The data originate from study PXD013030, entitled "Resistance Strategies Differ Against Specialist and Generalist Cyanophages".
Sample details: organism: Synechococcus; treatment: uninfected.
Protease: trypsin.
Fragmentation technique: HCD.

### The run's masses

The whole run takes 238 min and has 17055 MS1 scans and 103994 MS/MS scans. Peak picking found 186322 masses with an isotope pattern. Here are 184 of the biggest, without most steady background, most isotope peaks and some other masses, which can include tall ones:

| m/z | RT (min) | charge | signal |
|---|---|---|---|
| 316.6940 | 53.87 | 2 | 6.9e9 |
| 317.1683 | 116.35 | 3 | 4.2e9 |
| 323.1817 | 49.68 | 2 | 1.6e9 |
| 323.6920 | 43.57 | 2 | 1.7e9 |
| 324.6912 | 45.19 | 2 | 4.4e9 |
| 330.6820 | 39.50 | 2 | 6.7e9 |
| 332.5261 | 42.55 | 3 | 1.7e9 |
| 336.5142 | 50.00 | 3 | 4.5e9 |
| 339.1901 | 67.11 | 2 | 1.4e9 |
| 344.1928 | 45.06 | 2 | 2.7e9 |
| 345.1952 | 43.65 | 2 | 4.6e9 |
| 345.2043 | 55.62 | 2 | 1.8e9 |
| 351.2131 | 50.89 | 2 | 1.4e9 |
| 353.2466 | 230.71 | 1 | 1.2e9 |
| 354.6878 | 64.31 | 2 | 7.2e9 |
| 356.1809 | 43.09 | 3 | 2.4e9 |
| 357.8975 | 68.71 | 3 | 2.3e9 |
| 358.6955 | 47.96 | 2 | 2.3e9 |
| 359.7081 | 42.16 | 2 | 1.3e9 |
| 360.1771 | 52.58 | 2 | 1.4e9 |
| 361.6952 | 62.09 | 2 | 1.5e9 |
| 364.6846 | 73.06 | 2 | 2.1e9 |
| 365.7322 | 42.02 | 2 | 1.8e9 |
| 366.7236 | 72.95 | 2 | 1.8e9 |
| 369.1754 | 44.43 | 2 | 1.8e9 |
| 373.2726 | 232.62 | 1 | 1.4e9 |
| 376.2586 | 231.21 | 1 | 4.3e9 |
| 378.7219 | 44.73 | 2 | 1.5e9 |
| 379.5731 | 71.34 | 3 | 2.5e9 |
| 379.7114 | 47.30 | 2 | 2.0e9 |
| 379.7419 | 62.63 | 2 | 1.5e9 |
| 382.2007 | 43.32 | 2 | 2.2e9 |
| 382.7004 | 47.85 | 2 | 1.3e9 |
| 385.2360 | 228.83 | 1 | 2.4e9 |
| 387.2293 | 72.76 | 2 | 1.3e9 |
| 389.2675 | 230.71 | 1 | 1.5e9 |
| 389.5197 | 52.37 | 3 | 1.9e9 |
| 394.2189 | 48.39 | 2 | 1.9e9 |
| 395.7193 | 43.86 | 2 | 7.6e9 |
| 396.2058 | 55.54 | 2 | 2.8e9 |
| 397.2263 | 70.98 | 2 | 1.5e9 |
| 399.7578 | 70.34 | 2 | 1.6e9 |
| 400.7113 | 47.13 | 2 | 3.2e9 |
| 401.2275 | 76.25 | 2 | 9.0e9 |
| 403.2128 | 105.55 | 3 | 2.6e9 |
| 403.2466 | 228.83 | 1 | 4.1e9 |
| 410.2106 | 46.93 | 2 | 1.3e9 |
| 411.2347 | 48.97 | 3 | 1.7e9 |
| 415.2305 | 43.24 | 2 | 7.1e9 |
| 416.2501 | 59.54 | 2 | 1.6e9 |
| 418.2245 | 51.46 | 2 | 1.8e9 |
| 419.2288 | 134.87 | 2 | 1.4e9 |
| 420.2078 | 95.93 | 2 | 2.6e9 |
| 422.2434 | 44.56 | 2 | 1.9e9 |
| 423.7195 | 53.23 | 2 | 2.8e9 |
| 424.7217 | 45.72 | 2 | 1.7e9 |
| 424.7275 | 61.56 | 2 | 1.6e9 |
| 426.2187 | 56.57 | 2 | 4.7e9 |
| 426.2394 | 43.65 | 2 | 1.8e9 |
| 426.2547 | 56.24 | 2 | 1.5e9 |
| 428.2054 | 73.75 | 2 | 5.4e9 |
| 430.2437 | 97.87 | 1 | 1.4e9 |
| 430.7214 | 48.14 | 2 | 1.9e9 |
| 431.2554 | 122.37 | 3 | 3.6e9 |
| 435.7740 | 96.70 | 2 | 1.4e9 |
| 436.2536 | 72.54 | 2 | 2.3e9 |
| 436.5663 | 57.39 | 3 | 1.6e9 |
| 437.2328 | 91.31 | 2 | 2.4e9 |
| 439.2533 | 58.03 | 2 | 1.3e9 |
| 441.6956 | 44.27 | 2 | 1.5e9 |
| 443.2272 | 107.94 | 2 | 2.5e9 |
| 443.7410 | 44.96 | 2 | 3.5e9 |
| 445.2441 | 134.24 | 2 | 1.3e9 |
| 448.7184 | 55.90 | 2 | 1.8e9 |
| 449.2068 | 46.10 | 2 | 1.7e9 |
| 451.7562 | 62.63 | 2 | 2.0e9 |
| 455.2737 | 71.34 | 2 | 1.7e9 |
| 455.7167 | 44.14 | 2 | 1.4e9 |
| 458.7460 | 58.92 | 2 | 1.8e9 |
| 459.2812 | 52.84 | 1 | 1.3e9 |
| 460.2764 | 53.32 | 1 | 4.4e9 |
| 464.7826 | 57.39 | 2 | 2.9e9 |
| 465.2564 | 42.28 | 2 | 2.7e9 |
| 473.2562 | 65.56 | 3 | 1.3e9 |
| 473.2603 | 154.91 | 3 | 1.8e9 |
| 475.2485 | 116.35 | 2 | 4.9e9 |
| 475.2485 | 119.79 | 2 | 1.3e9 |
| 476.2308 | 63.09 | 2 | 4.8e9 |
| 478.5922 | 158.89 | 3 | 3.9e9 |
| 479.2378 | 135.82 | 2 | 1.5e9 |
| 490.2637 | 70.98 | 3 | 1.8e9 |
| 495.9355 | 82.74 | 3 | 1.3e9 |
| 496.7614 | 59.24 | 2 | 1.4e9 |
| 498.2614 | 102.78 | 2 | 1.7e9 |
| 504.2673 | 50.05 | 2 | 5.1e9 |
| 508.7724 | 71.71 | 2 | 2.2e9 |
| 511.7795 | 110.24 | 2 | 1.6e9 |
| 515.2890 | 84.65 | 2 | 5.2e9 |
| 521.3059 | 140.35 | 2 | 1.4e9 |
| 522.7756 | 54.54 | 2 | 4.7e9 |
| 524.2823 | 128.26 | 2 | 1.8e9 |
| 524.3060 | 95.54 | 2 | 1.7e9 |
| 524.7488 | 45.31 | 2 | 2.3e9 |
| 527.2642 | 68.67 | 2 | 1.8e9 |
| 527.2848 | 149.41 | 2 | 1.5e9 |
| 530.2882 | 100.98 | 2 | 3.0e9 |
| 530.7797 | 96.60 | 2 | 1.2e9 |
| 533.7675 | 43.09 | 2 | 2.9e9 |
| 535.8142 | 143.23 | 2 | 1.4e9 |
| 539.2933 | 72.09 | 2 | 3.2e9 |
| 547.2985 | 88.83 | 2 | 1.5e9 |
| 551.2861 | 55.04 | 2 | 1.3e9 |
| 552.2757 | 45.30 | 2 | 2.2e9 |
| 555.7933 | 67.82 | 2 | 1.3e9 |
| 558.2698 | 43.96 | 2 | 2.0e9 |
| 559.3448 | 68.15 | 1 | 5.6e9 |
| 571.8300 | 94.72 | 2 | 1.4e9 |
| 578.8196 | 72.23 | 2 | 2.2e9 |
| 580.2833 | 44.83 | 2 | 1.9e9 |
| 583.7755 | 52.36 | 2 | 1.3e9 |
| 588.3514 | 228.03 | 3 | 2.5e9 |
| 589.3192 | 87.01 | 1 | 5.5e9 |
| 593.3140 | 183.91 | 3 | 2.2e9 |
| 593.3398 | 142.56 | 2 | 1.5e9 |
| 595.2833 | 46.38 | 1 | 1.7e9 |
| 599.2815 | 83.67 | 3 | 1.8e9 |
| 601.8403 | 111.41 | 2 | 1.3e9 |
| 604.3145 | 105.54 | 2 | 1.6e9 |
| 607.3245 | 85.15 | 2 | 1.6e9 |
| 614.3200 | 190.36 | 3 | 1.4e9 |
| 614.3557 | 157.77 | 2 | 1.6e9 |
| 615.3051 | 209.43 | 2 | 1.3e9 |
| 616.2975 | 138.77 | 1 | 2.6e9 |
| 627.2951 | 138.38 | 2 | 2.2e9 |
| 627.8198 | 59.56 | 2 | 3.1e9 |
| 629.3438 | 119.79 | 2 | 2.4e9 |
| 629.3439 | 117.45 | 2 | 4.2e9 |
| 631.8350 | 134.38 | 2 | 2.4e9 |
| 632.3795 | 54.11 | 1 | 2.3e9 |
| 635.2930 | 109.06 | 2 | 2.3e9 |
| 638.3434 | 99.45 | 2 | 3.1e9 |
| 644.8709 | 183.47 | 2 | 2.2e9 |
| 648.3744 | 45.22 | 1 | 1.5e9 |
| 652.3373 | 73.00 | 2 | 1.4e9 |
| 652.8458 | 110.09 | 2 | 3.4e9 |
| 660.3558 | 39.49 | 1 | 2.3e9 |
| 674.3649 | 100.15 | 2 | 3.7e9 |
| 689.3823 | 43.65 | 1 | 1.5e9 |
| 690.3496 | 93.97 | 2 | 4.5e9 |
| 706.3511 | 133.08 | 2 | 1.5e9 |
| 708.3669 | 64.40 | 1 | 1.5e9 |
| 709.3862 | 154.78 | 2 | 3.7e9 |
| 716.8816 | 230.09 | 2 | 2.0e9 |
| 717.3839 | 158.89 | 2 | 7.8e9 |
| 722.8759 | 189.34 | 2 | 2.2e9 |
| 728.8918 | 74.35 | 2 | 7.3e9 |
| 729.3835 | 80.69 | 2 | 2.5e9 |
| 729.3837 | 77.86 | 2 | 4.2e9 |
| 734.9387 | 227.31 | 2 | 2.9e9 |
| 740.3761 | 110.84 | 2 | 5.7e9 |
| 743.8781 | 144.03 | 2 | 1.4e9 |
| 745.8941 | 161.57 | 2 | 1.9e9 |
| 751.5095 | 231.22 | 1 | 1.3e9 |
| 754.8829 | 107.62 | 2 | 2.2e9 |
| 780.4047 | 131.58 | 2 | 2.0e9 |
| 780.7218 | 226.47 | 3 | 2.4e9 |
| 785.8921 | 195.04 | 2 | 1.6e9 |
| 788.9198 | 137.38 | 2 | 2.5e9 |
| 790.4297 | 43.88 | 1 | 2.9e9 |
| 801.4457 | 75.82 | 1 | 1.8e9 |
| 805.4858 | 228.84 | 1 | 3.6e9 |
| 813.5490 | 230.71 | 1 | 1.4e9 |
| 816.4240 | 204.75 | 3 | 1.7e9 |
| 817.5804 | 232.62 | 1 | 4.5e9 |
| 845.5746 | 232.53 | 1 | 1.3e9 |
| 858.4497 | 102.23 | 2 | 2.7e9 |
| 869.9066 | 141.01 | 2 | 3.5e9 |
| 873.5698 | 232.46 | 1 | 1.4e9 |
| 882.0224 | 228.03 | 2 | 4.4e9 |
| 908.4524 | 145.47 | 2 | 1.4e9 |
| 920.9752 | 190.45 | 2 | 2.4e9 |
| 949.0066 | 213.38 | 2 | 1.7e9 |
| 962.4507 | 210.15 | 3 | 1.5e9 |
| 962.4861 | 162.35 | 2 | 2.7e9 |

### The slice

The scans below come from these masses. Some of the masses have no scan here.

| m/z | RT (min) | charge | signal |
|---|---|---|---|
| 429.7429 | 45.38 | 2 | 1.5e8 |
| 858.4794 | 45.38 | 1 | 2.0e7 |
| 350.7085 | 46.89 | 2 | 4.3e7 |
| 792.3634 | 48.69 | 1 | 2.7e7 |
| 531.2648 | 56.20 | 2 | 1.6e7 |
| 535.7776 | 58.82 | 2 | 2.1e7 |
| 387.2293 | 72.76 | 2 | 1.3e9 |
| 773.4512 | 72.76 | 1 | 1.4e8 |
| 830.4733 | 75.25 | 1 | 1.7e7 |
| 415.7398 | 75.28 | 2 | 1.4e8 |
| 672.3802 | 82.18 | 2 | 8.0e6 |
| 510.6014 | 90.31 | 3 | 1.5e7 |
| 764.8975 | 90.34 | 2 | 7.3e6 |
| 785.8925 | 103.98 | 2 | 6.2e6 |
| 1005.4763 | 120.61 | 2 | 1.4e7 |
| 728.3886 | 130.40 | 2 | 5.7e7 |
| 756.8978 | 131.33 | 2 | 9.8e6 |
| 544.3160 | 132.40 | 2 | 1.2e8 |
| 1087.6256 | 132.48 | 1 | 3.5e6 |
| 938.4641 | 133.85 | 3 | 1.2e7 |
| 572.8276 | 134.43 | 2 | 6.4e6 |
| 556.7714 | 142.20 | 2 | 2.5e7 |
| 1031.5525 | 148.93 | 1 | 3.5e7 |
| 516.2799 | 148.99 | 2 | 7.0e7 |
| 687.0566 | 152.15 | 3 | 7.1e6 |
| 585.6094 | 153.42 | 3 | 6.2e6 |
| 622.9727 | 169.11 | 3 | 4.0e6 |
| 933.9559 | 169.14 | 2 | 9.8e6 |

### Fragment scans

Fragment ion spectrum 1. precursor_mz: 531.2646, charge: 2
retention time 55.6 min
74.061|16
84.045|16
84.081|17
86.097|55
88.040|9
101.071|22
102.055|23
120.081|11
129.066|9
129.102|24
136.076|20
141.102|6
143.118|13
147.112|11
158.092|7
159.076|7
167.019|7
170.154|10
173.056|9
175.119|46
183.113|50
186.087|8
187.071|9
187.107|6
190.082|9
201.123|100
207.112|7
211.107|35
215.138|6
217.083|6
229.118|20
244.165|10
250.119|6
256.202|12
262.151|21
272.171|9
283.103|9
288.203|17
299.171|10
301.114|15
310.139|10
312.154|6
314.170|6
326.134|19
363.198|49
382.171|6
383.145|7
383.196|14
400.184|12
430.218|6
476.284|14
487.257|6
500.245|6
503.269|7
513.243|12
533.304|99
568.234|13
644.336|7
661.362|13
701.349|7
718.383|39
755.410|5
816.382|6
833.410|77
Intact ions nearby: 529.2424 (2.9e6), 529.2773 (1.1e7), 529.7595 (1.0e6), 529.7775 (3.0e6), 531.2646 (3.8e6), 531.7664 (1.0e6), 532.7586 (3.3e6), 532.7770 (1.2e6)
Assignments:
175.119,y1 +R
262.151,y2 +S
363.198,y3 +T
476.284,y4 +L
533.304,y5 +G
661.362,y6 +Q
718.383,y7 +G
833.410,y8 +D
229.118,b2 +EV
158.092,y1-NH3
644.336,y6-NH3
816.382,y8-NH3
211.107,b2-H2O
326.134,b3-H2O
568.234,b6-H2O
102.055,a1
201.123,a2
173.056,internal DG
186.087,internal GQ
215.138,internal LT
299.171,internal QGL
301.114,internal DGQ
400.184,internal VDGQ
74.061,imm T
84.045,imm E-H2O
86.097,imm L/I
88.040,imm D
101.071,imm Q
Suggested sequence: EVDGQGLTSR
Match probability: 0.99

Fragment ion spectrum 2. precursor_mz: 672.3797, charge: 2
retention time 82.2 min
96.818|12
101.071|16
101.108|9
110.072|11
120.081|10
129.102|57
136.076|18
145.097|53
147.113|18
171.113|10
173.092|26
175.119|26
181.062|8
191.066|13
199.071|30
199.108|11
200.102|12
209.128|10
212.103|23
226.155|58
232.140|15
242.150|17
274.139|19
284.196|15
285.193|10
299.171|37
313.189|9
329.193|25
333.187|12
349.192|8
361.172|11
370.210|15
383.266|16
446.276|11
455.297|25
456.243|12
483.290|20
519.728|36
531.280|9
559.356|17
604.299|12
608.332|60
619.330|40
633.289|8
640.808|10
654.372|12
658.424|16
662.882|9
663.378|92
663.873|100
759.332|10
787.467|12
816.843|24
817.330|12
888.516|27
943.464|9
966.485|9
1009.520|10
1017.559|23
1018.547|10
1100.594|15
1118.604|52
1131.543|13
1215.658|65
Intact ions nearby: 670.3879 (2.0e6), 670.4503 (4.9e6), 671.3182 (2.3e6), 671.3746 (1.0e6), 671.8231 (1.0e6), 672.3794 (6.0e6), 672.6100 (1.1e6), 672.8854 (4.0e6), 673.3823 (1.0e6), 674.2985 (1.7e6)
Assignments:
175.119,y1 +R
232.140,y2 +G
333.187,y3 +T
446.276,y4 +I
559.356,y5 +I
658.424,y6 +V
787.467,y7 +E
888.516,y8 +T
1017.559,y9 +E
1118.604,y10 +T
1215.658,y11 +P
608.332,y11^2
226.155,b2 +KP
456.243,b4 +TE
1100.594,y10-H2O
209.128,b2-NH3
101.108,a1
663.378,parent-H2O^2
663.873,parent-NH3^2
171.113,internal PT-CO
199.108,internal PT
Suggested sequence: KPTETEVIITGR
Match probability: 0.99

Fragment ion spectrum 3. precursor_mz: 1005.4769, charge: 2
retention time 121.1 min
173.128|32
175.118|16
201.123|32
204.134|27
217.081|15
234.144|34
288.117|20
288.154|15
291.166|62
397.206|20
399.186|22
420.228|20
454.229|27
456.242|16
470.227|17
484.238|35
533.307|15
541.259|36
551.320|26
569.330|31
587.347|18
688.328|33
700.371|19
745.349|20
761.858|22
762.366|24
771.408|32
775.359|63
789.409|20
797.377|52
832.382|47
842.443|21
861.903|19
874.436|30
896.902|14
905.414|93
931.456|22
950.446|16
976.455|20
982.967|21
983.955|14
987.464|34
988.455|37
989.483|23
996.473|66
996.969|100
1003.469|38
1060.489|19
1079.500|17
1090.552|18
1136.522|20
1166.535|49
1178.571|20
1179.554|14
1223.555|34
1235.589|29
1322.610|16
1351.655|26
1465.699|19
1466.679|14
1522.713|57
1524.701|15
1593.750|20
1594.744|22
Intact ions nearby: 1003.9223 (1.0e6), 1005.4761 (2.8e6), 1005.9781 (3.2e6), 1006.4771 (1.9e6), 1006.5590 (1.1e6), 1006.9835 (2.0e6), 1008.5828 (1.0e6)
Assignments: no assignments
Suggested sequence: unknown

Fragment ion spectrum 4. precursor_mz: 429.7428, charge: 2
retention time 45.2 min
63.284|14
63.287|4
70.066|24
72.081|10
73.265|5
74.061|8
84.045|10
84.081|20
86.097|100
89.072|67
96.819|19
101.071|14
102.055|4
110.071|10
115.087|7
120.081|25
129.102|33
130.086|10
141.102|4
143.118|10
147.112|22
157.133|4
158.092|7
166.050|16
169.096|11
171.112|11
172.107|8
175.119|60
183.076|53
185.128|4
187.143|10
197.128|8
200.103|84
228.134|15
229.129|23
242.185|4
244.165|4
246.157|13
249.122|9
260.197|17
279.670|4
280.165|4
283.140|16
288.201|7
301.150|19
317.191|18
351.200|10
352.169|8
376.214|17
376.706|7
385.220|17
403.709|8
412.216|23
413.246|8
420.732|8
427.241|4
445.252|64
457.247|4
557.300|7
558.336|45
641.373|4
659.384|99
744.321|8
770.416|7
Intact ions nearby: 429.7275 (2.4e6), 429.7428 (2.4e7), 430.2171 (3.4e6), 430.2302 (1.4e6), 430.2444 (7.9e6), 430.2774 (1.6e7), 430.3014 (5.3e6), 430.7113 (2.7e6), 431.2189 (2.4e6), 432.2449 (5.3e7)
Assignments:
175.119,y1 +R
246.157,y2 +A
317.191,y3 +A
445.252,y4 +Q
558.336,y5 +I
279.670,y5^2
659.384,y6 +T
200.103,b2 +AQ
301.150,b3 +T
158.092,y1-NH3
229.129,y2-NH3
427.241,y4-H2O
641.373,y6-H2O
770.416,y7-NH3
385.220,y7-H2O^2
183.076,b2-NH3
283.140,b3-H2O
172.107,a2
74.061,imm T
84.045,imm Q-NH3
86.097,imm L/I
101.071,imm Q
Suggested sequence: AQTIQAAR
Match probability: 0.99

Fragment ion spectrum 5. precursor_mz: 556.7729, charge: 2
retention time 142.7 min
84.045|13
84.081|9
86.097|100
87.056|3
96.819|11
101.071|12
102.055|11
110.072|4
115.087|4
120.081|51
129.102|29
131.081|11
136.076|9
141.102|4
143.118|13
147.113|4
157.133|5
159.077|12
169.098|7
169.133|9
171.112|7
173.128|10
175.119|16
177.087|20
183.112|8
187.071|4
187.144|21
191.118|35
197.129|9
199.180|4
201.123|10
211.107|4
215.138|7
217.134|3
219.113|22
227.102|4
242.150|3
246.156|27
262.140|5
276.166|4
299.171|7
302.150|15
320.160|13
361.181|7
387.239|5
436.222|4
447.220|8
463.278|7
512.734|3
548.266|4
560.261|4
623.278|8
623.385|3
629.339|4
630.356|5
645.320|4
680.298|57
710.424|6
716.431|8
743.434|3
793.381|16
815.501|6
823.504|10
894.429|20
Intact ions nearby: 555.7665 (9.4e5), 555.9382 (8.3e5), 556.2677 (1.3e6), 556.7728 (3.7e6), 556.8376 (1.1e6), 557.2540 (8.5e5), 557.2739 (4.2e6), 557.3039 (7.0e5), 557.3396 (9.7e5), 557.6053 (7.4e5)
Assignments:
175.119,y1 +R
246.156,y2 +A
361.181,y3 +D
623.278,y5 +FD
680.298,y6 +G
793.381,y7 +I
894.429,y8 +T
219.113,b2 +AF
320.160,b3 +T
302.150,b3-H2O
191.118,a2
143.118,internal IG-CO
159.077,internal DA-CO
171.112,internal IG
187.071,internal DA
187.144,internal TI-CO
197.129,internal TI-H2O
215.138,internal TI
86.097,imm L/I
120.081,imm F
Suggested sequence: AFTIGFDDAR
Match probability: 0.99

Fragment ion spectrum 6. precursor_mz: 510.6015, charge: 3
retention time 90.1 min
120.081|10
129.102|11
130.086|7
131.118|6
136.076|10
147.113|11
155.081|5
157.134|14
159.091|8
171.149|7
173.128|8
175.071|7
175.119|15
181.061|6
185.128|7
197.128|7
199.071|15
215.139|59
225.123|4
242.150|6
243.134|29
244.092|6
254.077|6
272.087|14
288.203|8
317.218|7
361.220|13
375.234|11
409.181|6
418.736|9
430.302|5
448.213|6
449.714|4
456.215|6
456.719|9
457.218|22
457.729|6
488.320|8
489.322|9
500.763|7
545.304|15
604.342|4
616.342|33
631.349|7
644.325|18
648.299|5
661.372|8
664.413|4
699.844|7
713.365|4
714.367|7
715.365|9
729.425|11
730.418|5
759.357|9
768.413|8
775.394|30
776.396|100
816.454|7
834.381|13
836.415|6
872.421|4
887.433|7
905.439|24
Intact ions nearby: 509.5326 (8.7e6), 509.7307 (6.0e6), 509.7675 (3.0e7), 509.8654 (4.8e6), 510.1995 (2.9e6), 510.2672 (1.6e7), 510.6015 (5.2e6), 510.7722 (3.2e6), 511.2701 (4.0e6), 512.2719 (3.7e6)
Assignments:
175.119,y1 +R
631.349,y5
768.413,y6 +H
644.325,y10^2
242.150,b2 +LQ
648.299,b5 +YDQ
699.844,y11-NH3^2
225.123,b2-NH3
136.076,imm Y
Suggested sequence: LQYDQLHTVQQR selected as M+1
Match probability: 0.80

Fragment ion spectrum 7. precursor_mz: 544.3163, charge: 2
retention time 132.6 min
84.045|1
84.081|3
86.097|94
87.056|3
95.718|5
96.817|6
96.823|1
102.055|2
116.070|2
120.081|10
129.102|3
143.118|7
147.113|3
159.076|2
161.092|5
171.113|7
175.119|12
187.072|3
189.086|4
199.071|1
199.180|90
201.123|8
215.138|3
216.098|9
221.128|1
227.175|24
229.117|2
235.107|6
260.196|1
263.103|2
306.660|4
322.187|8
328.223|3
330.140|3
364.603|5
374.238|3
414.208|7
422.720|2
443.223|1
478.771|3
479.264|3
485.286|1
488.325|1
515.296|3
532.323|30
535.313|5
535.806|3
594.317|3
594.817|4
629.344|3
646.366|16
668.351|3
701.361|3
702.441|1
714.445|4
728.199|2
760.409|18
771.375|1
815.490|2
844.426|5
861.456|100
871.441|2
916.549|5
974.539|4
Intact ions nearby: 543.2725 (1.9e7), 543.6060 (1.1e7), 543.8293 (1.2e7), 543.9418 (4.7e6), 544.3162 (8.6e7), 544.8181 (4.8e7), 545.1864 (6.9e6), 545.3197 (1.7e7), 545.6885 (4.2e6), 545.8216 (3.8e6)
Assignments:
175.119,y1 +R
322.187,y2 +F
532.323,y4 +PI
646.366,y5 +N
760.409,y6 +N
861.456,y7 +T
974.539,y8 +I
227.175,b2 +LI
328.223,b3 +T
515.296,y4-NH3
629.344,y5-NH3
844.426,y7-NH3
422.720,y7-NH3^2
478.771,y8-H2O^2
479.264,y8-NH3^2
199.180,a2
535.313,parent-H2O^2
535.806,parent-NH3^2
215.138,internal IT
216.098,internal TN
330.140,internal TNN
443.223,internal ITNN
86.097,imm L/I
87.056,imm N
120.081,imm F
Suggested sequence: LITNNPIFR
Match probability: 0.99

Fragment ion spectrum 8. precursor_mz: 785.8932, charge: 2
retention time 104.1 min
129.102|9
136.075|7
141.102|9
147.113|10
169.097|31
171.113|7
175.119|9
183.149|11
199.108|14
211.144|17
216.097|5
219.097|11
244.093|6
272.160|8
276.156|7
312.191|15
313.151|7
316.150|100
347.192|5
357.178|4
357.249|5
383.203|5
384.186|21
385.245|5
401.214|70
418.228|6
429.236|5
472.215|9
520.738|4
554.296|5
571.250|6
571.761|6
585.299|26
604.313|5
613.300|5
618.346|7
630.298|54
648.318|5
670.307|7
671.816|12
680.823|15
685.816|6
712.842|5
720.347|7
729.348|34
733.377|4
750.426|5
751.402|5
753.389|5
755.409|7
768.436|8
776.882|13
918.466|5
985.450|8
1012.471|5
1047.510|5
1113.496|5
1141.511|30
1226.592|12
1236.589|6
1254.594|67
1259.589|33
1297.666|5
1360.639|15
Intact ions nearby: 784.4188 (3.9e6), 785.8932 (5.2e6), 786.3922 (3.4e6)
Assignments:
147.113,y1 +K
276.156,y2 +E
347.192,y3 +A
418.228,y4 +A
618.346,y6 +SI
755.409,y7 +H
918.466,y8 +Y
1047.510,y9 +E
1259.589,y11 +PD
630.298,y11^2
1360.639,y12 +T
680.823,y12^2
729.348,y13^2 +P
211.144,b2 +IP
312.191,b3 +T
520.738,b9^2
648.318,b12^2 +IAA
712.842,b13^2 +E
129.102,y1-H2O
671.816,y12-H2O^2
720.347,y13-H2O^2
183.149,a2
776.882,parent-H2O^2
272.160,internal SIA
136.075,imm Y
Suggested sequence: IPTPDEYHSIAAEK
Match probability: 0.99
Probable co-eluting peptide: ERGEIPAGSDELPAE (2+), giving y2 219.097, y3 316.150, y4 429.236, b4 472.215, b5 585.299, b7 753.389, y10 985.450, b10 1012.471, b11 1141.511, b12 1254.594

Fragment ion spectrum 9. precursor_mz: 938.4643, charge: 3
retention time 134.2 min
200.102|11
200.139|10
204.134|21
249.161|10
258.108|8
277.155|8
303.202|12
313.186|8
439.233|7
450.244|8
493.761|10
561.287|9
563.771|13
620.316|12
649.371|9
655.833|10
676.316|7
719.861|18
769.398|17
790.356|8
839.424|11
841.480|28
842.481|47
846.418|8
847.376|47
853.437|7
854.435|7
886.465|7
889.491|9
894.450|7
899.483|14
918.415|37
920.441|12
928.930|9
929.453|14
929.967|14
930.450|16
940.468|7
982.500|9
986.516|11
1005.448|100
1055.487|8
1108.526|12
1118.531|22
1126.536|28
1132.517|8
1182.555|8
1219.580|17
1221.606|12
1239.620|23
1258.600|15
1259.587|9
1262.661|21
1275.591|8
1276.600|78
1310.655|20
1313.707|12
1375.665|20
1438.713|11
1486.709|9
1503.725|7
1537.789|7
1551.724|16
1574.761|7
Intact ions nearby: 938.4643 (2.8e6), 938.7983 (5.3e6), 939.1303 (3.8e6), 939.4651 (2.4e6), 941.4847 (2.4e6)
Assignments:
204.134,y2 +GK
303.202,y3 +V
561.287,y5 +EE
676.316,y6 +D
790.356,y7 +N
847.376,y8 +G
918.415,y9 +A
1005.448,y10 +S
1118.531,y11 +I
1219.580,y12 +T
1276.600,y13 +G
1375.665,y14 +V
1503.725,y15 +Q
1574.761,y16 +A
258.108,b2 +EQ
853.437,b8
940.468,b9 +S
1126.536,b11 +N(deam)A
563.771,b11^2
1239.620,b12 +I
620.316,b12^2
1310.655,b13 +A
655.833,b13^2
1438.713,b14 +Q
719.861,b14^2
1537.789,b15 +V
769.398,b15^2
1258.600,y13-H2O
1486.709,y15-NH3
439.233,b4-H2O
649.371,b6-H2O
1108.526,b11-H2O
1221.606,b12-H2O
839.424,b17-H2O^2
200.102,internal QA
200.139,internal AK
313.186,internal IAQ
854.435,b8+i
Suggested sequence: EQAKPIADSN(deam)AIAQVGTISAGNDEEVGK
Match probability: 0.98

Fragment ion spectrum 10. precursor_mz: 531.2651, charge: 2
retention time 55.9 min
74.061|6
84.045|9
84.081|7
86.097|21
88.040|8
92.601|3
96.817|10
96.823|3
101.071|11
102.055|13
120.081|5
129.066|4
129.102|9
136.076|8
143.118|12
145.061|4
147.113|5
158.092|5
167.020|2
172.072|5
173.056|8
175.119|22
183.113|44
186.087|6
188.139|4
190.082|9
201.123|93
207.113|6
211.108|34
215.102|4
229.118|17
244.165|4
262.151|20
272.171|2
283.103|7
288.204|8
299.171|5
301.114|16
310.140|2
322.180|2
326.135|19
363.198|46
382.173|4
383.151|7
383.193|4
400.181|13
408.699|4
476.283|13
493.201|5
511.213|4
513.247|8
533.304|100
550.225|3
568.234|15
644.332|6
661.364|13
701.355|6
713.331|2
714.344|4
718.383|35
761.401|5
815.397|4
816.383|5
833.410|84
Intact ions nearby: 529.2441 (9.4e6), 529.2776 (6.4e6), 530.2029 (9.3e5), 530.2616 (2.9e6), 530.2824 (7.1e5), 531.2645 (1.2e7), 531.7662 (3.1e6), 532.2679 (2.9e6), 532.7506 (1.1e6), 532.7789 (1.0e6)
The same precursor as scan 1 and at about the same time. Recurring here: scan 1's y1, y2, y3, y4, y5, y6, y7 and y8.
Assignments:
175.119,y1 +R
262.151,y2 +S
363.198,y3 +T
476.283,y4 +L
533.304,y5 +G
661.364,y6 +Q
718.383,y7 +G
833.410,y8 +D
229.118,b2 +EV
158.092,y1-NH3
644.332,y6-NH3
322.180,y6-H2O^2
701.355,y7-NH3
815.397,y8-H2O
816.383,y8-NH3
408.699,y8-NH3^2
211.108,b2-H2O
326.135,b3-H2O
511.213,b5-H2O
568.234,b6-H2O
102.055,a1
201.123,a2
145.061,internal DG-CO
173.056,internal DG
186.087,internal GQ
215.102,internal VD
299.171,internal QGL
301.114,internal DGQ
400.181,internal VDGQ
74.061,imm T
84.045,imm E-H2O
86.097,imm L/I
88.040,imm D
101.071,imm Q
Suggested sequence: EVDGQGLTSR
Match probability: 0.99

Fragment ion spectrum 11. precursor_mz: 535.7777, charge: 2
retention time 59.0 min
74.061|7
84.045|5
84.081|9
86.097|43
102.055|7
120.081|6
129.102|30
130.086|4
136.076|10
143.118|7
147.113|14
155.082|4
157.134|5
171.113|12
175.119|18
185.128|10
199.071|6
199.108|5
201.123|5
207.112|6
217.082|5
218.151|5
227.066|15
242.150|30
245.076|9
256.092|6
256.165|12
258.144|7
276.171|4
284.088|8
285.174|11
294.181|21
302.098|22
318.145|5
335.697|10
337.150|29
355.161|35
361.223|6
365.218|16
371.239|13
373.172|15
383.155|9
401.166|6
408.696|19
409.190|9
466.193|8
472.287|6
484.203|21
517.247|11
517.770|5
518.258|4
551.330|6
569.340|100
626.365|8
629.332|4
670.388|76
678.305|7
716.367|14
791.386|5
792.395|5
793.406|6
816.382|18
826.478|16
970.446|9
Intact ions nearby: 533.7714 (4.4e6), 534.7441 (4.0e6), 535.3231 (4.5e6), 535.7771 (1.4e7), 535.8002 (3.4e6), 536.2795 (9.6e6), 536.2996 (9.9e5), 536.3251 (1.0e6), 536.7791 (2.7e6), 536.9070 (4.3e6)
Assignments:
175.119,y1 +R
371.239,y3 +PV
472.287,y4 +T
569.340,y5 +P
285.174,y5^2
670.388,y6 +T
335.697,y6^2
826.478,y8 +GV
245.076,b2 +ED
302.098,b3 +G
401.166,b4 +V
551.330,y5-H2O
276.171,y5-H2O^2
227.066,b2-H2O
284.088,b3-H2O
383.155,b4-H2O
484.203,b5-H2O
102.055,a1
217.082,a2
373.172,a4
171.113,internal TP-CO
199.108,internal TP
201.123,internal VT
258.144,internal GVT
74.061,imm T
84.045,imm E-H2O
Suggested sequence: EDGVTPTPVR
Match probability: 0.99

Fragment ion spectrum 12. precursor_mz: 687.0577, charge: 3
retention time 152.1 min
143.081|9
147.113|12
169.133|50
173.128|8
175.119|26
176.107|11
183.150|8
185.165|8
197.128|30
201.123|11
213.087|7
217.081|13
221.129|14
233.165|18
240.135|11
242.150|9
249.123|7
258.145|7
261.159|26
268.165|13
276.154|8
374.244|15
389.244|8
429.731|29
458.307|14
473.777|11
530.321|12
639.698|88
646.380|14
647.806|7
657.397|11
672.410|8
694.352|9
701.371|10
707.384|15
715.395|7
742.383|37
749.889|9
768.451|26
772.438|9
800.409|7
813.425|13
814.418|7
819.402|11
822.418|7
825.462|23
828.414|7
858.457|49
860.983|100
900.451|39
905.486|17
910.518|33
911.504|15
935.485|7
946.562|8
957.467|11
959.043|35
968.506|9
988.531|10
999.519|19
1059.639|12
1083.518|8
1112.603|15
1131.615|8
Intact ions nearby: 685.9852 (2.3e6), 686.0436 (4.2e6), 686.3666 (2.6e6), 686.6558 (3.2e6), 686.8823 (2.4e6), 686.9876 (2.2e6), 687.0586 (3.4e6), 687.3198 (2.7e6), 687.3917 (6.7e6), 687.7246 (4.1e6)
Assignments:
147.113,y1 +K
276.154,y2 +E
389.244,y3 +L
646.380,y6 +GTV
858.457,y8 +PD
429.731,y8^2
825.462,y15^2
860.983,y16^2 +A
910.518,y17^2 +V
959.043,y18^2 +P
639.698,y18^3
143.081,b2 +AA
240.135,b3 +P
258.145,y2-H2O
268.165,internal APV
Suggested sequence: AAPVANPRPLTLPDGTVLEK
Match probability: 0.99

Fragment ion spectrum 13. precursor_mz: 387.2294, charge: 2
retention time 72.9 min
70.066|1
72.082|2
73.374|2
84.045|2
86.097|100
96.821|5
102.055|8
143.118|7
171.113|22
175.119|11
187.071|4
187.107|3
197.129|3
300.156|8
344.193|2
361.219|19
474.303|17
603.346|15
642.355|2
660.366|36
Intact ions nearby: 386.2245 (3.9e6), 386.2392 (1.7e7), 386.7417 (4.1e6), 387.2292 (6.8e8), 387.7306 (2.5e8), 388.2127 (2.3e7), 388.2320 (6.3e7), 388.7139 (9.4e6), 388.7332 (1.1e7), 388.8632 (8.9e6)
Assignments:
175.119,y1 +R
361.219,y3 +SV
474.303,y4 +I
603.346,y5 +E
660.366,y6 +G
171.113,b2 +LG
300.156,b3 +E
344.193,y3-NH3
642.355,y6-H2O
143.118,a2
187.071,internal GE
187.107,internal SV
72.082,imm V
84.045,imm E-H2O
86.097,imm L/I
102.055,imm E
Suggested sequence: LGEISVR
Match probability: 0.99

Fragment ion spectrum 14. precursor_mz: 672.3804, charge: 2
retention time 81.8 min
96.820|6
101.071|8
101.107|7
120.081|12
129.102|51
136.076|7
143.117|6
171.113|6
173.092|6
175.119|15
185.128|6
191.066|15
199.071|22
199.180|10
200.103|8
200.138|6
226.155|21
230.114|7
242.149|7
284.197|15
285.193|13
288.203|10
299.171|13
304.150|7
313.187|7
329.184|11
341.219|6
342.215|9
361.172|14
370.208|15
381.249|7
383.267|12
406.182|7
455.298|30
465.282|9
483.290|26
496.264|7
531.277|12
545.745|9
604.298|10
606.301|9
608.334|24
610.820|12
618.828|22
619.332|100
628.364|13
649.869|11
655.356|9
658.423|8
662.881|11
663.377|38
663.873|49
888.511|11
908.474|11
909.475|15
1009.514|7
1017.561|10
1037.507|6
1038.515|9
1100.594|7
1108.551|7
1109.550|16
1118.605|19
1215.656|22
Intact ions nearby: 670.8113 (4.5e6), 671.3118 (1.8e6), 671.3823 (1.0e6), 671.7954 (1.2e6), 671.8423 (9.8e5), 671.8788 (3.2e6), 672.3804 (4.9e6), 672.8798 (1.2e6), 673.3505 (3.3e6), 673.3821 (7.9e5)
Same precursor as scan 2 and at about the same time. The peaks in common include scan 2's b2, y1, y6, y8, y9, y10, y11 and y11^2.
Assignments:
175.119,y1 +R
658.423,y6
888.511,y8 +TE
1017.561,y9 +E
1118.605,y10 +T
1215.656,y11 +P
608.334,y11^2
226.155,b2 +KP
1100.594,y10-H2O
101.107,a1
663.377,parent-H2O^2
663.873,parent-H2O^2+i
Suggested sequence: KPTETEVIITGR
Match probability: 0.99

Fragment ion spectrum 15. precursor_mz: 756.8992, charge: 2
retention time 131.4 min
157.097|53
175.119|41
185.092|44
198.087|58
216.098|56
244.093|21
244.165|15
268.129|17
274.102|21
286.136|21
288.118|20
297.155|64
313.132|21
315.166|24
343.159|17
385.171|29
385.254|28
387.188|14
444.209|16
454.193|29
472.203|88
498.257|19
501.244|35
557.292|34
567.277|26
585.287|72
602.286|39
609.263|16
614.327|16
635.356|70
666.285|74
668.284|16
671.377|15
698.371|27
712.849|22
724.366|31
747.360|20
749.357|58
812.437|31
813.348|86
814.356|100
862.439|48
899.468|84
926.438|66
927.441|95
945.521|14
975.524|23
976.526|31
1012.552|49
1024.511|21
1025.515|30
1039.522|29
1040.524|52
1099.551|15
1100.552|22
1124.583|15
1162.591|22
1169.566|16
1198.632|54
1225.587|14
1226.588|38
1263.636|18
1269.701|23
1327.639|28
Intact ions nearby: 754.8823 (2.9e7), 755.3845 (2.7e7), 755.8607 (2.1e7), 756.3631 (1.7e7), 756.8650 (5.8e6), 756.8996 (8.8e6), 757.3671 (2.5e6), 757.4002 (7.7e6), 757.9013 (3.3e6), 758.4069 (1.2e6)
Assignments:
175.119,y1 +R
385.254,y3 +PL
812.437,y7
899.468,y8 +S
1012.552,y9 +L
1198.632,y10 +W
216.098,b2 +(cam)-AS
315.166,b3 +V
501.244,b4 +W
614.327,b5 +L
1225.587,b11
198.087,b2-H2O
297.155,b3-H2O
Suggested sequence: (cam)-ASVWLSGNQQPLR
Match probability: 0.70

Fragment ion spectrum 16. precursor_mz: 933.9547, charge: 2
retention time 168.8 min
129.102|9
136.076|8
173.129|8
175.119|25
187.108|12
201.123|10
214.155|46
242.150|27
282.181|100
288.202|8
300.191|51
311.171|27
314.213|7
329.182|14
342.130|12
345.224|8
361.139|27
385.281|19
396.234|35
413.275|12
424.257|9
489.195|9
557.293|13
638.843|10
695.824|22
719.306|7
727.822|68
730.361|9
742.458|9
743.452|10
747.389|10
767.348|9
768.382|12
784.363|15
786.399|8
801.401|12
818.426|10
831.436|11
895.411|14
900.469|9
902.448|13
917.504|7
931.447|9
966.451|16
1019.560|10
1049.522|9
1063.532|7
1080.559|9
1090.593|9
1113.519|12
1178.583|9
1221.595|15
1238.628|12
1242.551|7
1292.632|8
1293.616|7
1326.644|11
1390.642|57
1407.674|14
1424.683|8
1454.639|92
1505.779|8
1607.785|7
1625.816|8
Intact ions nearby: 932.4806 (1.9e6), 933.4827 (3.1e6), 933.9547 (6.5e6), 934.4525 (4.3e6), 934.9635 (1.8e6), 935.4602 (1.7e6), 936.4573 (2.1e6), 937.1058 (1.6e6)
Assignments:
175.119,y1 +R
288.202,y2 +I
345.224,y3 +G
767.348,y6 +M(ox)M(ox)Q
895.411,y7 +Q
966.451,y8 +A
1113.519,y9 +F
1242.551,y10 +E
1454.639,y12 +PD
727.822,y12^2
784.363,y13^2 +L
187.108,b2 +VS
300.191,b3 +L
413.275,b4 +L
902.448,y8-CH4SO
1049.522,y9-CH4SO
1390.642,y12-CH4SO
695.824,y12-CH4SO^2
719.306,y12-NH3^2
282.181,b3-H2O
385.281,a4
173.129,internal SL-CO
201.123,internal SL
342.130,internal PDE
489.195,internal PDEF
Suggested sequence: VSLLPDEFAQM(ox)M(ox)QGIR
Match probability: 0.99

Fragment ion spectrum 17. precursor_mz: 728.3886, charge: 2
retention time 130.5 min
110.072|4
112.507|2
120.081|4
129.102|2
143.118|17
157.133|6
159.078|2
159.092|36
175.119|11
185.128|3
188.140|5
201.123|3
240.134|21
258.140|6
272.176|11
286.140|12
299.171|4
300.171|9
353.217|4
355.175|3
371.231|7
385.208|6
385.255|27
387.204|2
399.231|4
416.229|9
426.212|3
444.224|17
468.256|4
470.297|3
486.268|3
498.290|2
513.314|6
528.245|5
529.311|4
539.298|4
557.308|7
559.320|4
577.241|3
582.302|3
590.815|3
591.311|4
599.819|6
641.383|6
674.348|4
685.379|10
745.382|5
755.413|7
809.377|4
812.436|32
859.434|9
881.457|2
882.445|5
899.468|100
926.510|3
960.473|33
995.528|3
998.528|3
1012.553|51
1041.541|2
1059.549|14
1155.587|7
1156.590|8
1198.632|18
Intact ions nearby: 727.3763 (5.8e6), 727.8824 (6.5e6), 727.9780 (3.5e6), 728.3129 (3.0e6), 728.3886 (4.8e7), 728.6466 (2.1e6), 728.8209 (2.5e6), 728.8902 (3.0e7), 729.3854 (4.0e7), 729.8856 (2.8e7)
Assignments:
175.119,y1 +R
385.255,y3 +PL
513.314,y4 +Q
755.413,y6 +NQ
812.436,y7 +G
899.468,y8 +S
1012.553,y9 +L
1198.632,y10 +W
599.819,y10^2
159.078,b2 +AS
444.224,b4 +VW
557.308,b5 +L
881.457,y8-H2O
882.445,y8-NH3
995.528,y9-NH3
590.815,y10-H2O^2
591.311,y10-NH3^2
240.134,b3-H2O
426.212,b4-H2O
539.298,b5-H2O
416.229,a4
529.311,a5
201.123,internal LS
272.176,internal WL-CO
300.171,internal WL
387.204,internal WLS
486.268,internal SVWL
159.092,imm W
Suggested sequence: ASVWLSGNQQPLR
Match probability: 0.99
Probable co-eluting peptide: IGDLVTNADLAAER (2+), giving b3 286.140, b5 498.290, y5 559.320, y6 674.348, y7 745.382, y9 960.473, y10 1059.549

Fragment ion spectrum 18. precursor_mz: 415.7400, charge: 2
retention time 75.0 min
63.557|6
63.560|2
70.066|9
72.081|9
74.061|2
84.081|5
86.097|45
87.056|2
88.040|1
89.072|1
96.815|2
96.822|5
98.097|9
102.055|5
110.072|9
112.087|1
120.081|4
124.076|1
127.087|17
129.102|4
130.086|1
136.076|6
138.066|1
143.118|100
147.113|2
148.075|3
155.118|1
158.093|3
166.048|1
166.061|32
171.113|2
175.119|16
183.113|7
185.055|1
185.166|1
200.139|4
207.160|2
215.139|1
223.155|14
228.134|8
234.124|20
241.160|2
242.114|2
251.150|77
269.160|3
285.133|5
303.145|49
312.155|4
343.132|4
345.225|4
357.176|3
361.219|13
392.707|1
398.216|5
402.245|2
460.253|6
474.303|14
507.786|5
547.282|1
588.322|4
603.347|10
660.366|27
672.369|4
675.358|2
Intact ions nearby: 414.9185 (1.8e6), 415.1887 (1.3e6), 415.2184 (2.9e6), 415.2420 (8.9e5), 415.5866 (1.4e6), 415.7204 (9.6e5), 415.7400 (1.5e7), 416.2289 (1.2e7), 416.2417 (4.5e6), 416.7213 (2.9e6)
Compared with scan 13, this peptide measures about 57.02 Da heavier. The peaks in common include that scan's y1, y3, y4, y5 and y6. Shifted by that mass: that scan's b2 to 228.134, b3 to 357.176.
Assignments:
175.119,y1 +R
361.219,y3 +SV
474.303,y4 +I
603.347,y5 +E
660.366,y6 +G
171.113,b1 +(cam)-L
228.134,b2 +G
357.176,b3 +E
158.093,y1-NH3
143.118,a1
200.139,a2
72.081,imm V
86.097,imm L/I
102.055,imm E
112.087,imm R-NH3
Suggested sequence: (cam)-LGEISVR
Match probability: 0.85

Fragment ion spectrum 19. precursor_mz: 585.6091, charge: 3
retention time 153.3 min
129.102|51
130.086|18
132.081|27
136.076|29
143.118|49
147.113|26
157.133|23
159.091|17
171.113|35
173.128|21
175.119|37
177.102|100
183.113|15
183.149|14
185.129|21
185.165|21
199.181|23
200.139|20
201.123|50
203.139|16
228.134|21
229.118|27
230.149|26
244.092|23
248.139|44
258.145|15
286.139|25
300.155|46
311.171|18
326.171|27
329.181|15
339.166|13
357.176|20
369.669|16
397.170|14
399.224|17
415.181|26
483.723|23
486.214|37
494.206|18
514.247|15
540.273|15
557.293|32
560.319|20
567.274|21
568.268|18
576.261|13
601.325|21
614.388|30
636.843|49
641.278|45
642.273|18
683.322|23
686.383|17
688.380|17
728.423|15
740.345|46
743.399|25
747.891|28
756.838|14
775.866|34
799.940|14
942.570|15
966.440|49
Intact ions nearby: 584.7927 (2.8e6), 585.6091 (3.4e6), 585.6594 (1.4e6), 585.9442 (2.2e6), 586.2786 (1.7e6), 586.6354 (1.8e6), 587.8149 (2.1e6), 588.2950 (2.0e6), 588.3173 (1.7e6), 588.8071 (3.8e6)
Assignments:
147.113,y1 +K
183.113,y3^2 +AF
683.322,y11^2
740.345,y12^2 +N
775.866,y13^2 +A
576.261,b4
129.102,y1-H2O
130.086,y1-NH3
177.102,a1
248.139,a2
159.091,imm W
Suggested sequence: (cam)-FANWEDGDRIEAFK
Match probability: 0.40

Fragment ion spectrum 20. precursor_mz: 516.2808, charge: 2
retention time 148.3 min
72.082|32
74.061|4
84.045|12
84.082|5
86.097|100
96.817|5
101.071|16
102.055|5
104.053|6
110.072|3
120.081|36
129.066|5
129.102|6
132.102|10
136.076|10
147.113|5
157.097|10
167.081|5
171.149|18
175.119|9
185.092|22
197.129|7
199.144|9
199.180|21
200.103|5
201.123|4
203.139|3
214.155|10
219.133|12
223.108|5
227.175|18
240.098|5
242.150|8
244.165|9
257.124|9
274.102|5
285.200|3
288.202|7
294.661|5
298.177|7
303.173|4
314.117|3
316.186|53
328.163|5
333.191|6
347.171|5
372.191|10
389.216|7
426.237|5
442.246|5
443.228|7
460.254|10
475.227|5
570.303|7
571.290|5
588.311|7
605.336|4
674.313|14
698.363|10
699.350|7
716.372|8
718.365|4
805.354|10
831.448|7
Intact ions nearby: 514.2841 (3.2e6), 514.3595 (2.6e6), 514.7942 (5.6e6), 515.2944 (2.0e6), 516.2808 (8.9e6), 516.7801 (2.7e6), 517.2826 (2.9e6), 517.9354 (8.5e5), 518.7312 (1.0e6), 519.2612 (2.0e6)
Assignments:
132.102,y1 +L
219.133,y2 +S
316.186,y3 +P
242.150,b2 +QL
389.216,b3 +F
460.254,b4 +A
588.311,b5 +Q
716.372,b6 +Q
201.123,y2-H2O
298.177,y3-H2O
426.237,y4-H2O
372.191,b3-NH3
442.246,b4-H2O
443.228,b4-NH3
570.303,b5-H2O
571.290,b5-NH3
698.363,b6-H2O
699.350,b6-NH3
101.071,a1
214.155,a2
157.097,internal PS-CO
167.081,internal PS-H2O
185.092,internal PS
200.103,internal AQ
257.124,internal QQ
328.163,internal AQQ
347.171,internal FAQ
475.227,internal FAQQ
84.045,imm Q-NH3
86.097,imm L/I
120.081,imm F
Suggested sequence: QLFAQQPSL
Match probability: 0.99

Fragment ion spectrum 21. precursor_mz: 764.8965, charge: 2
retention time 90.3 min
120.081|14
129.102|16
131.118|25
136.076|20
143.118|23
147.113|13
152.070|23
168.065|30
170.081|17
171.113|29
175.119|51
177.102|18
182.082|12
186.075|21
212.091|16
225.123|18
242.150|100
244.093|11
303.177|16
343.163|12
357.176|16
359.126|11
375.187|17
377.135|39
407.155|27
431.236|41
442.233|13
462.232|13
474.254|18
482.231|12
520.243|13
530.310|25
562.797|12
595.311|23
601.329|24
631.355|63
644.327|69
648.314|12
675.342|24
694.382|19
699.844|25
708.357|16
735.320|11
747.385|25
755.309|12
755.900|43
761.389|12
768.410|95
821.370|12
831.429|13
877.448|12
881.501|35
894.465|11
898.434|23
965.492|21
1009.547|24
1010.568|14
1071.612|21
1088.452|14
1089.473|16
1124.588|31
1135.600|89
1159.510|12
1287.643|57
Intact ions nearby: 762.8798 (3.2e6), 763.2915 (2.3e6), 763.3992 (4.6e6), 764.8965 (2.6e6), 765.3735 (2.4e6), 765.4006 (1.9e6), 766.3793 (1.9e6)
Assignments:
175.119,y1 +R
303.177,y2 +Q
431.236,y3 +Q
530.310,y4 +V
631.355,y5 +T
768.410,y6 +H
881.501,y7 +L
1009.547,y8 +Q
1124.588,y9 +D
562.797,y9^2
1287.643,y10 +Y
644.327,y10^2
708.357,y11^2 +Q
242.150,b2 +LQ
520.243,b4 +YD
761.389,b6 +QL
898.434,b7 +H
699.844,y11-NH3^2
225.123,b2-NH3
755.900,parent-H2O^2
244.093,internal DQ
357.176,internal DQL
407.155,internal QYD
136.076,imm Y
Suggested sequence: LQYDQLHTVQQR
Match probability: 0.99

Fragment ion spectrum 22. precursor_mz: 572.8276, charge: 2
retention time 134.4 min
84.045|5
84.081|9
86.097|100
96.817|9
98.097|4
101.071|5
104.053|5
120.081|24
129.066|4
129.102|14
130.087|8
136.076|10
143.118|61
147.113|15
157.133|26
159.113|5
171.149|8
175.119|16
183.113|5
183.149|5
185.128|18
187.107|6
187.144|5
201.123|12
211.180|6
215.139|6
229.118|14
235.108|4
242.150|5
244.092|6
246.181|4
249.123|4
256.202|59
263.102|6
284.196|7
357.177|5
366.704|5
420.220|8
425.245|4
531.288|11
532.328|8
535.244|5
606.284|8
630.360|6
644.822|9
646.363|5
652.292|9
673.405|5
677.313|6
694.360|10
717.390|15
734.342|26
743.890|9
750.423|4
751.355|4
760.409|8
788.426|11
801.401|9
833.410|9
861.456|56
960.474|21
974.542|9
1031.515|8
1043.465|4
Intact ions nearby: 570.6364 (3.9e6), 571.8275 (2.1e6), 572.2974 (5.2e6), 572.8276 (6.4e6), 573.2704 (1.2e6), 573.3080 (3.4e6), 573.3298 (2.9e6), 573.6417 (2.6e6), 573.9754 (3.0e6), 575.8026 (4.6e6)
Compared with scan 7, the neutral mass is about 57.02 Da heavier. The peaks in common include scan 7's y1, y4, y5, y6, y7 and y8. Moved by the same mass: that scan's b2 to 284.196.
Assignments:
175.119,y1 +R
532.328,y4 +PIF
646.363,y5 +N
760.409,y6 +N
861.456,y7 +T
974.542,y8 +I
284.196,b2 +(cam)-LI
143.118,a1
256.202,a2
187.144,internal IT-CO
215.139,internal IT
86.097,imm L/I
120.081,imm F
Suggested sequence: (cam)-LITNNPIFR
Match probability: 0.80

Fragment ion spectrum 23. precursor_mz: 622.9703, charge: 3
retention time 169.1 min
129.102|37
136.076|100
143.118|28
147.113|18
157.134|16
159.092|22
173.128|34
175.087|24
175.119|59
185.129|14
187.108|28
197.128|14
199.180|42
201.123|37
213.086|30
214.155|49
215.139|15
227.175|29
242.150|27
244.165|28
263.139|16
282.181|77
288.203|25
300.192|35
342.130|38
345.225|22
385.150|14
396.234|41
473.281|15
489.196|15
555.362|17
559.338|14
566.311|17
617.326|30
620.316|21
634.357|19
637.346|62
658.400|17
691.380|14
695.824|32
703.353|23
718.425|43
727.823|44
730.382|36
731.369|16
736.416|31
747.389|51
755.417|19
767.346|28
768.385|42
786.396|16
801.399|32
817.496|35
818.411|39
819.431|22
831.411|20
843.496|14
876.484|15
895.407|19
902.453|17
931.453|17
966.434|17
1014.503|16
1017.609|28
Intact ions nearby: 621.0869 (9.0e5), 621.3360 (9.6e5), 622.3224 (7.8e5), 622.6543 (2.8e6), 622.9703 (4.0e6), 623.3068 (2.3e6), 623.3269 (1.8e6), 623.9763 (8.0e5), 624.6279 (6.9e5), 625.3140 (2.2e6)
The same neutral mass as scan 16, in a different charge state and at about the same time. The peaks in common include scan 16's b3, y1, y2, y3, y6, y7, y8 and y12^2.
Assignments:
175.119,y1 +R
288.203,y2 +I
345.225,y3 +G
473.281,y4 +Q
620.316,y5 +M(ox)
767.346,y6 +M(ox)
895.407,y7 +Q
966.434,y8 +A
727.823,y12^2
187.108,b2 +VS
300.192,b3 +L
703.353,y6-CH4SO
831.411,y7-CH4SO
902.453,y8-CH4SO
695.824,y12-CH4SO^2
282.181,b3-H2O
342.130,internal PDE
489.196,internal PDEF
Suggested sequence: VSLLPDEFAQM(ox)M(ox)QGIR
Match probability: 0.90

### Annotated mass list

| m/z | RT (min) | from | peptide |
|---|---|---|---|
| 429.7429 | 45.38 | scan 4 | AQTIQAAR |
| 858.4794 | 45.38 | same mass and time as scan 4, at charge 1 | AQTIQAAR |
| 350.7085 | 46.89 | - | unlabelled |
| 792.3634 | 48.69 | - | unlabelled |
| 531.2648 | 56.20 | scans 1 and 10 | EVDGQGLTSR |
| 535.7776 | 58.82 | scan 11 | EDGVTPTPVR |
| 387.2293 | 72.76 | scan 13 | LGEISVR |
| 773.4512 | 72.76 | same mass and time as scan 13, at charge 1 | LGEISVR |
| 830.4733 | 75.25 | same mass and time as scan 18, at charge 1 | (cam)-LGEISVR |
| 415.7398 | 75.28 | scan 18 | (cam)-LGEISVR |
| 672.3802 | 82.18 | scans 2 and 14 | KPTETEVIITGR |
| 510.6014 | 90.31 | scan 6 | LQYDQLHTVQQR selected as M+1 (uncertain) |
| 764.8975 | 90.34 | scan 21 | LQYDQLHTVQQR |
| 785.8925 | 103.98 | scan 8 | IPTPDEYHSIAAEK |
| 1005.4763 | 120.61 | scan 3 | unlabelled |
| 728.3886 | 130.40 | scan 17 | ASVWLSGNQQPLR |
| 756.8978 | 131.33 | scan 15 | (cam)-ASVWLSGNQQPLR (uncertain) |
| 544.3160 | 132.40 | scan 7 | LITNNPIFR |
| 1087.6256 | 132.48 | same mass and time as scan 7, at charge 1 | LITNNPIFR |
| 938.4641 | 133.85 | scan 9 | EQAKPIADSN(deam)AIAQVGTISAGNDEEVGK |
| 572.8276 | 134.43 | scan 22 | (cam)-LITNNPIFR (uncertain) |
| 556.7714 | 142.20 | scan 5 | AFTIGFDDAR |
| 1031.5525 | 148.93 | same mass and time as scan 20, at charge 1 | QLFAQQPSL |
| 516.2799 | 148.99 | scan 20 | QLFAQQPSL |
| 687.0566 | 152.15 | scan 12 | AAPVANPRPLTLPDGTVLEK |
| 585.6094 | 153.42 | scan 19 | (cam)-FANWEDGDRIEAFK (only a guess) |
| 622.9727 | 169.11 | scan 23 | VSLLPDEFAQM(ox)M(ox)QGIR |
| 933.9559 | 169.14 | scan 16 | VSLLPDEFAQM(ox)M(ox)QGIR |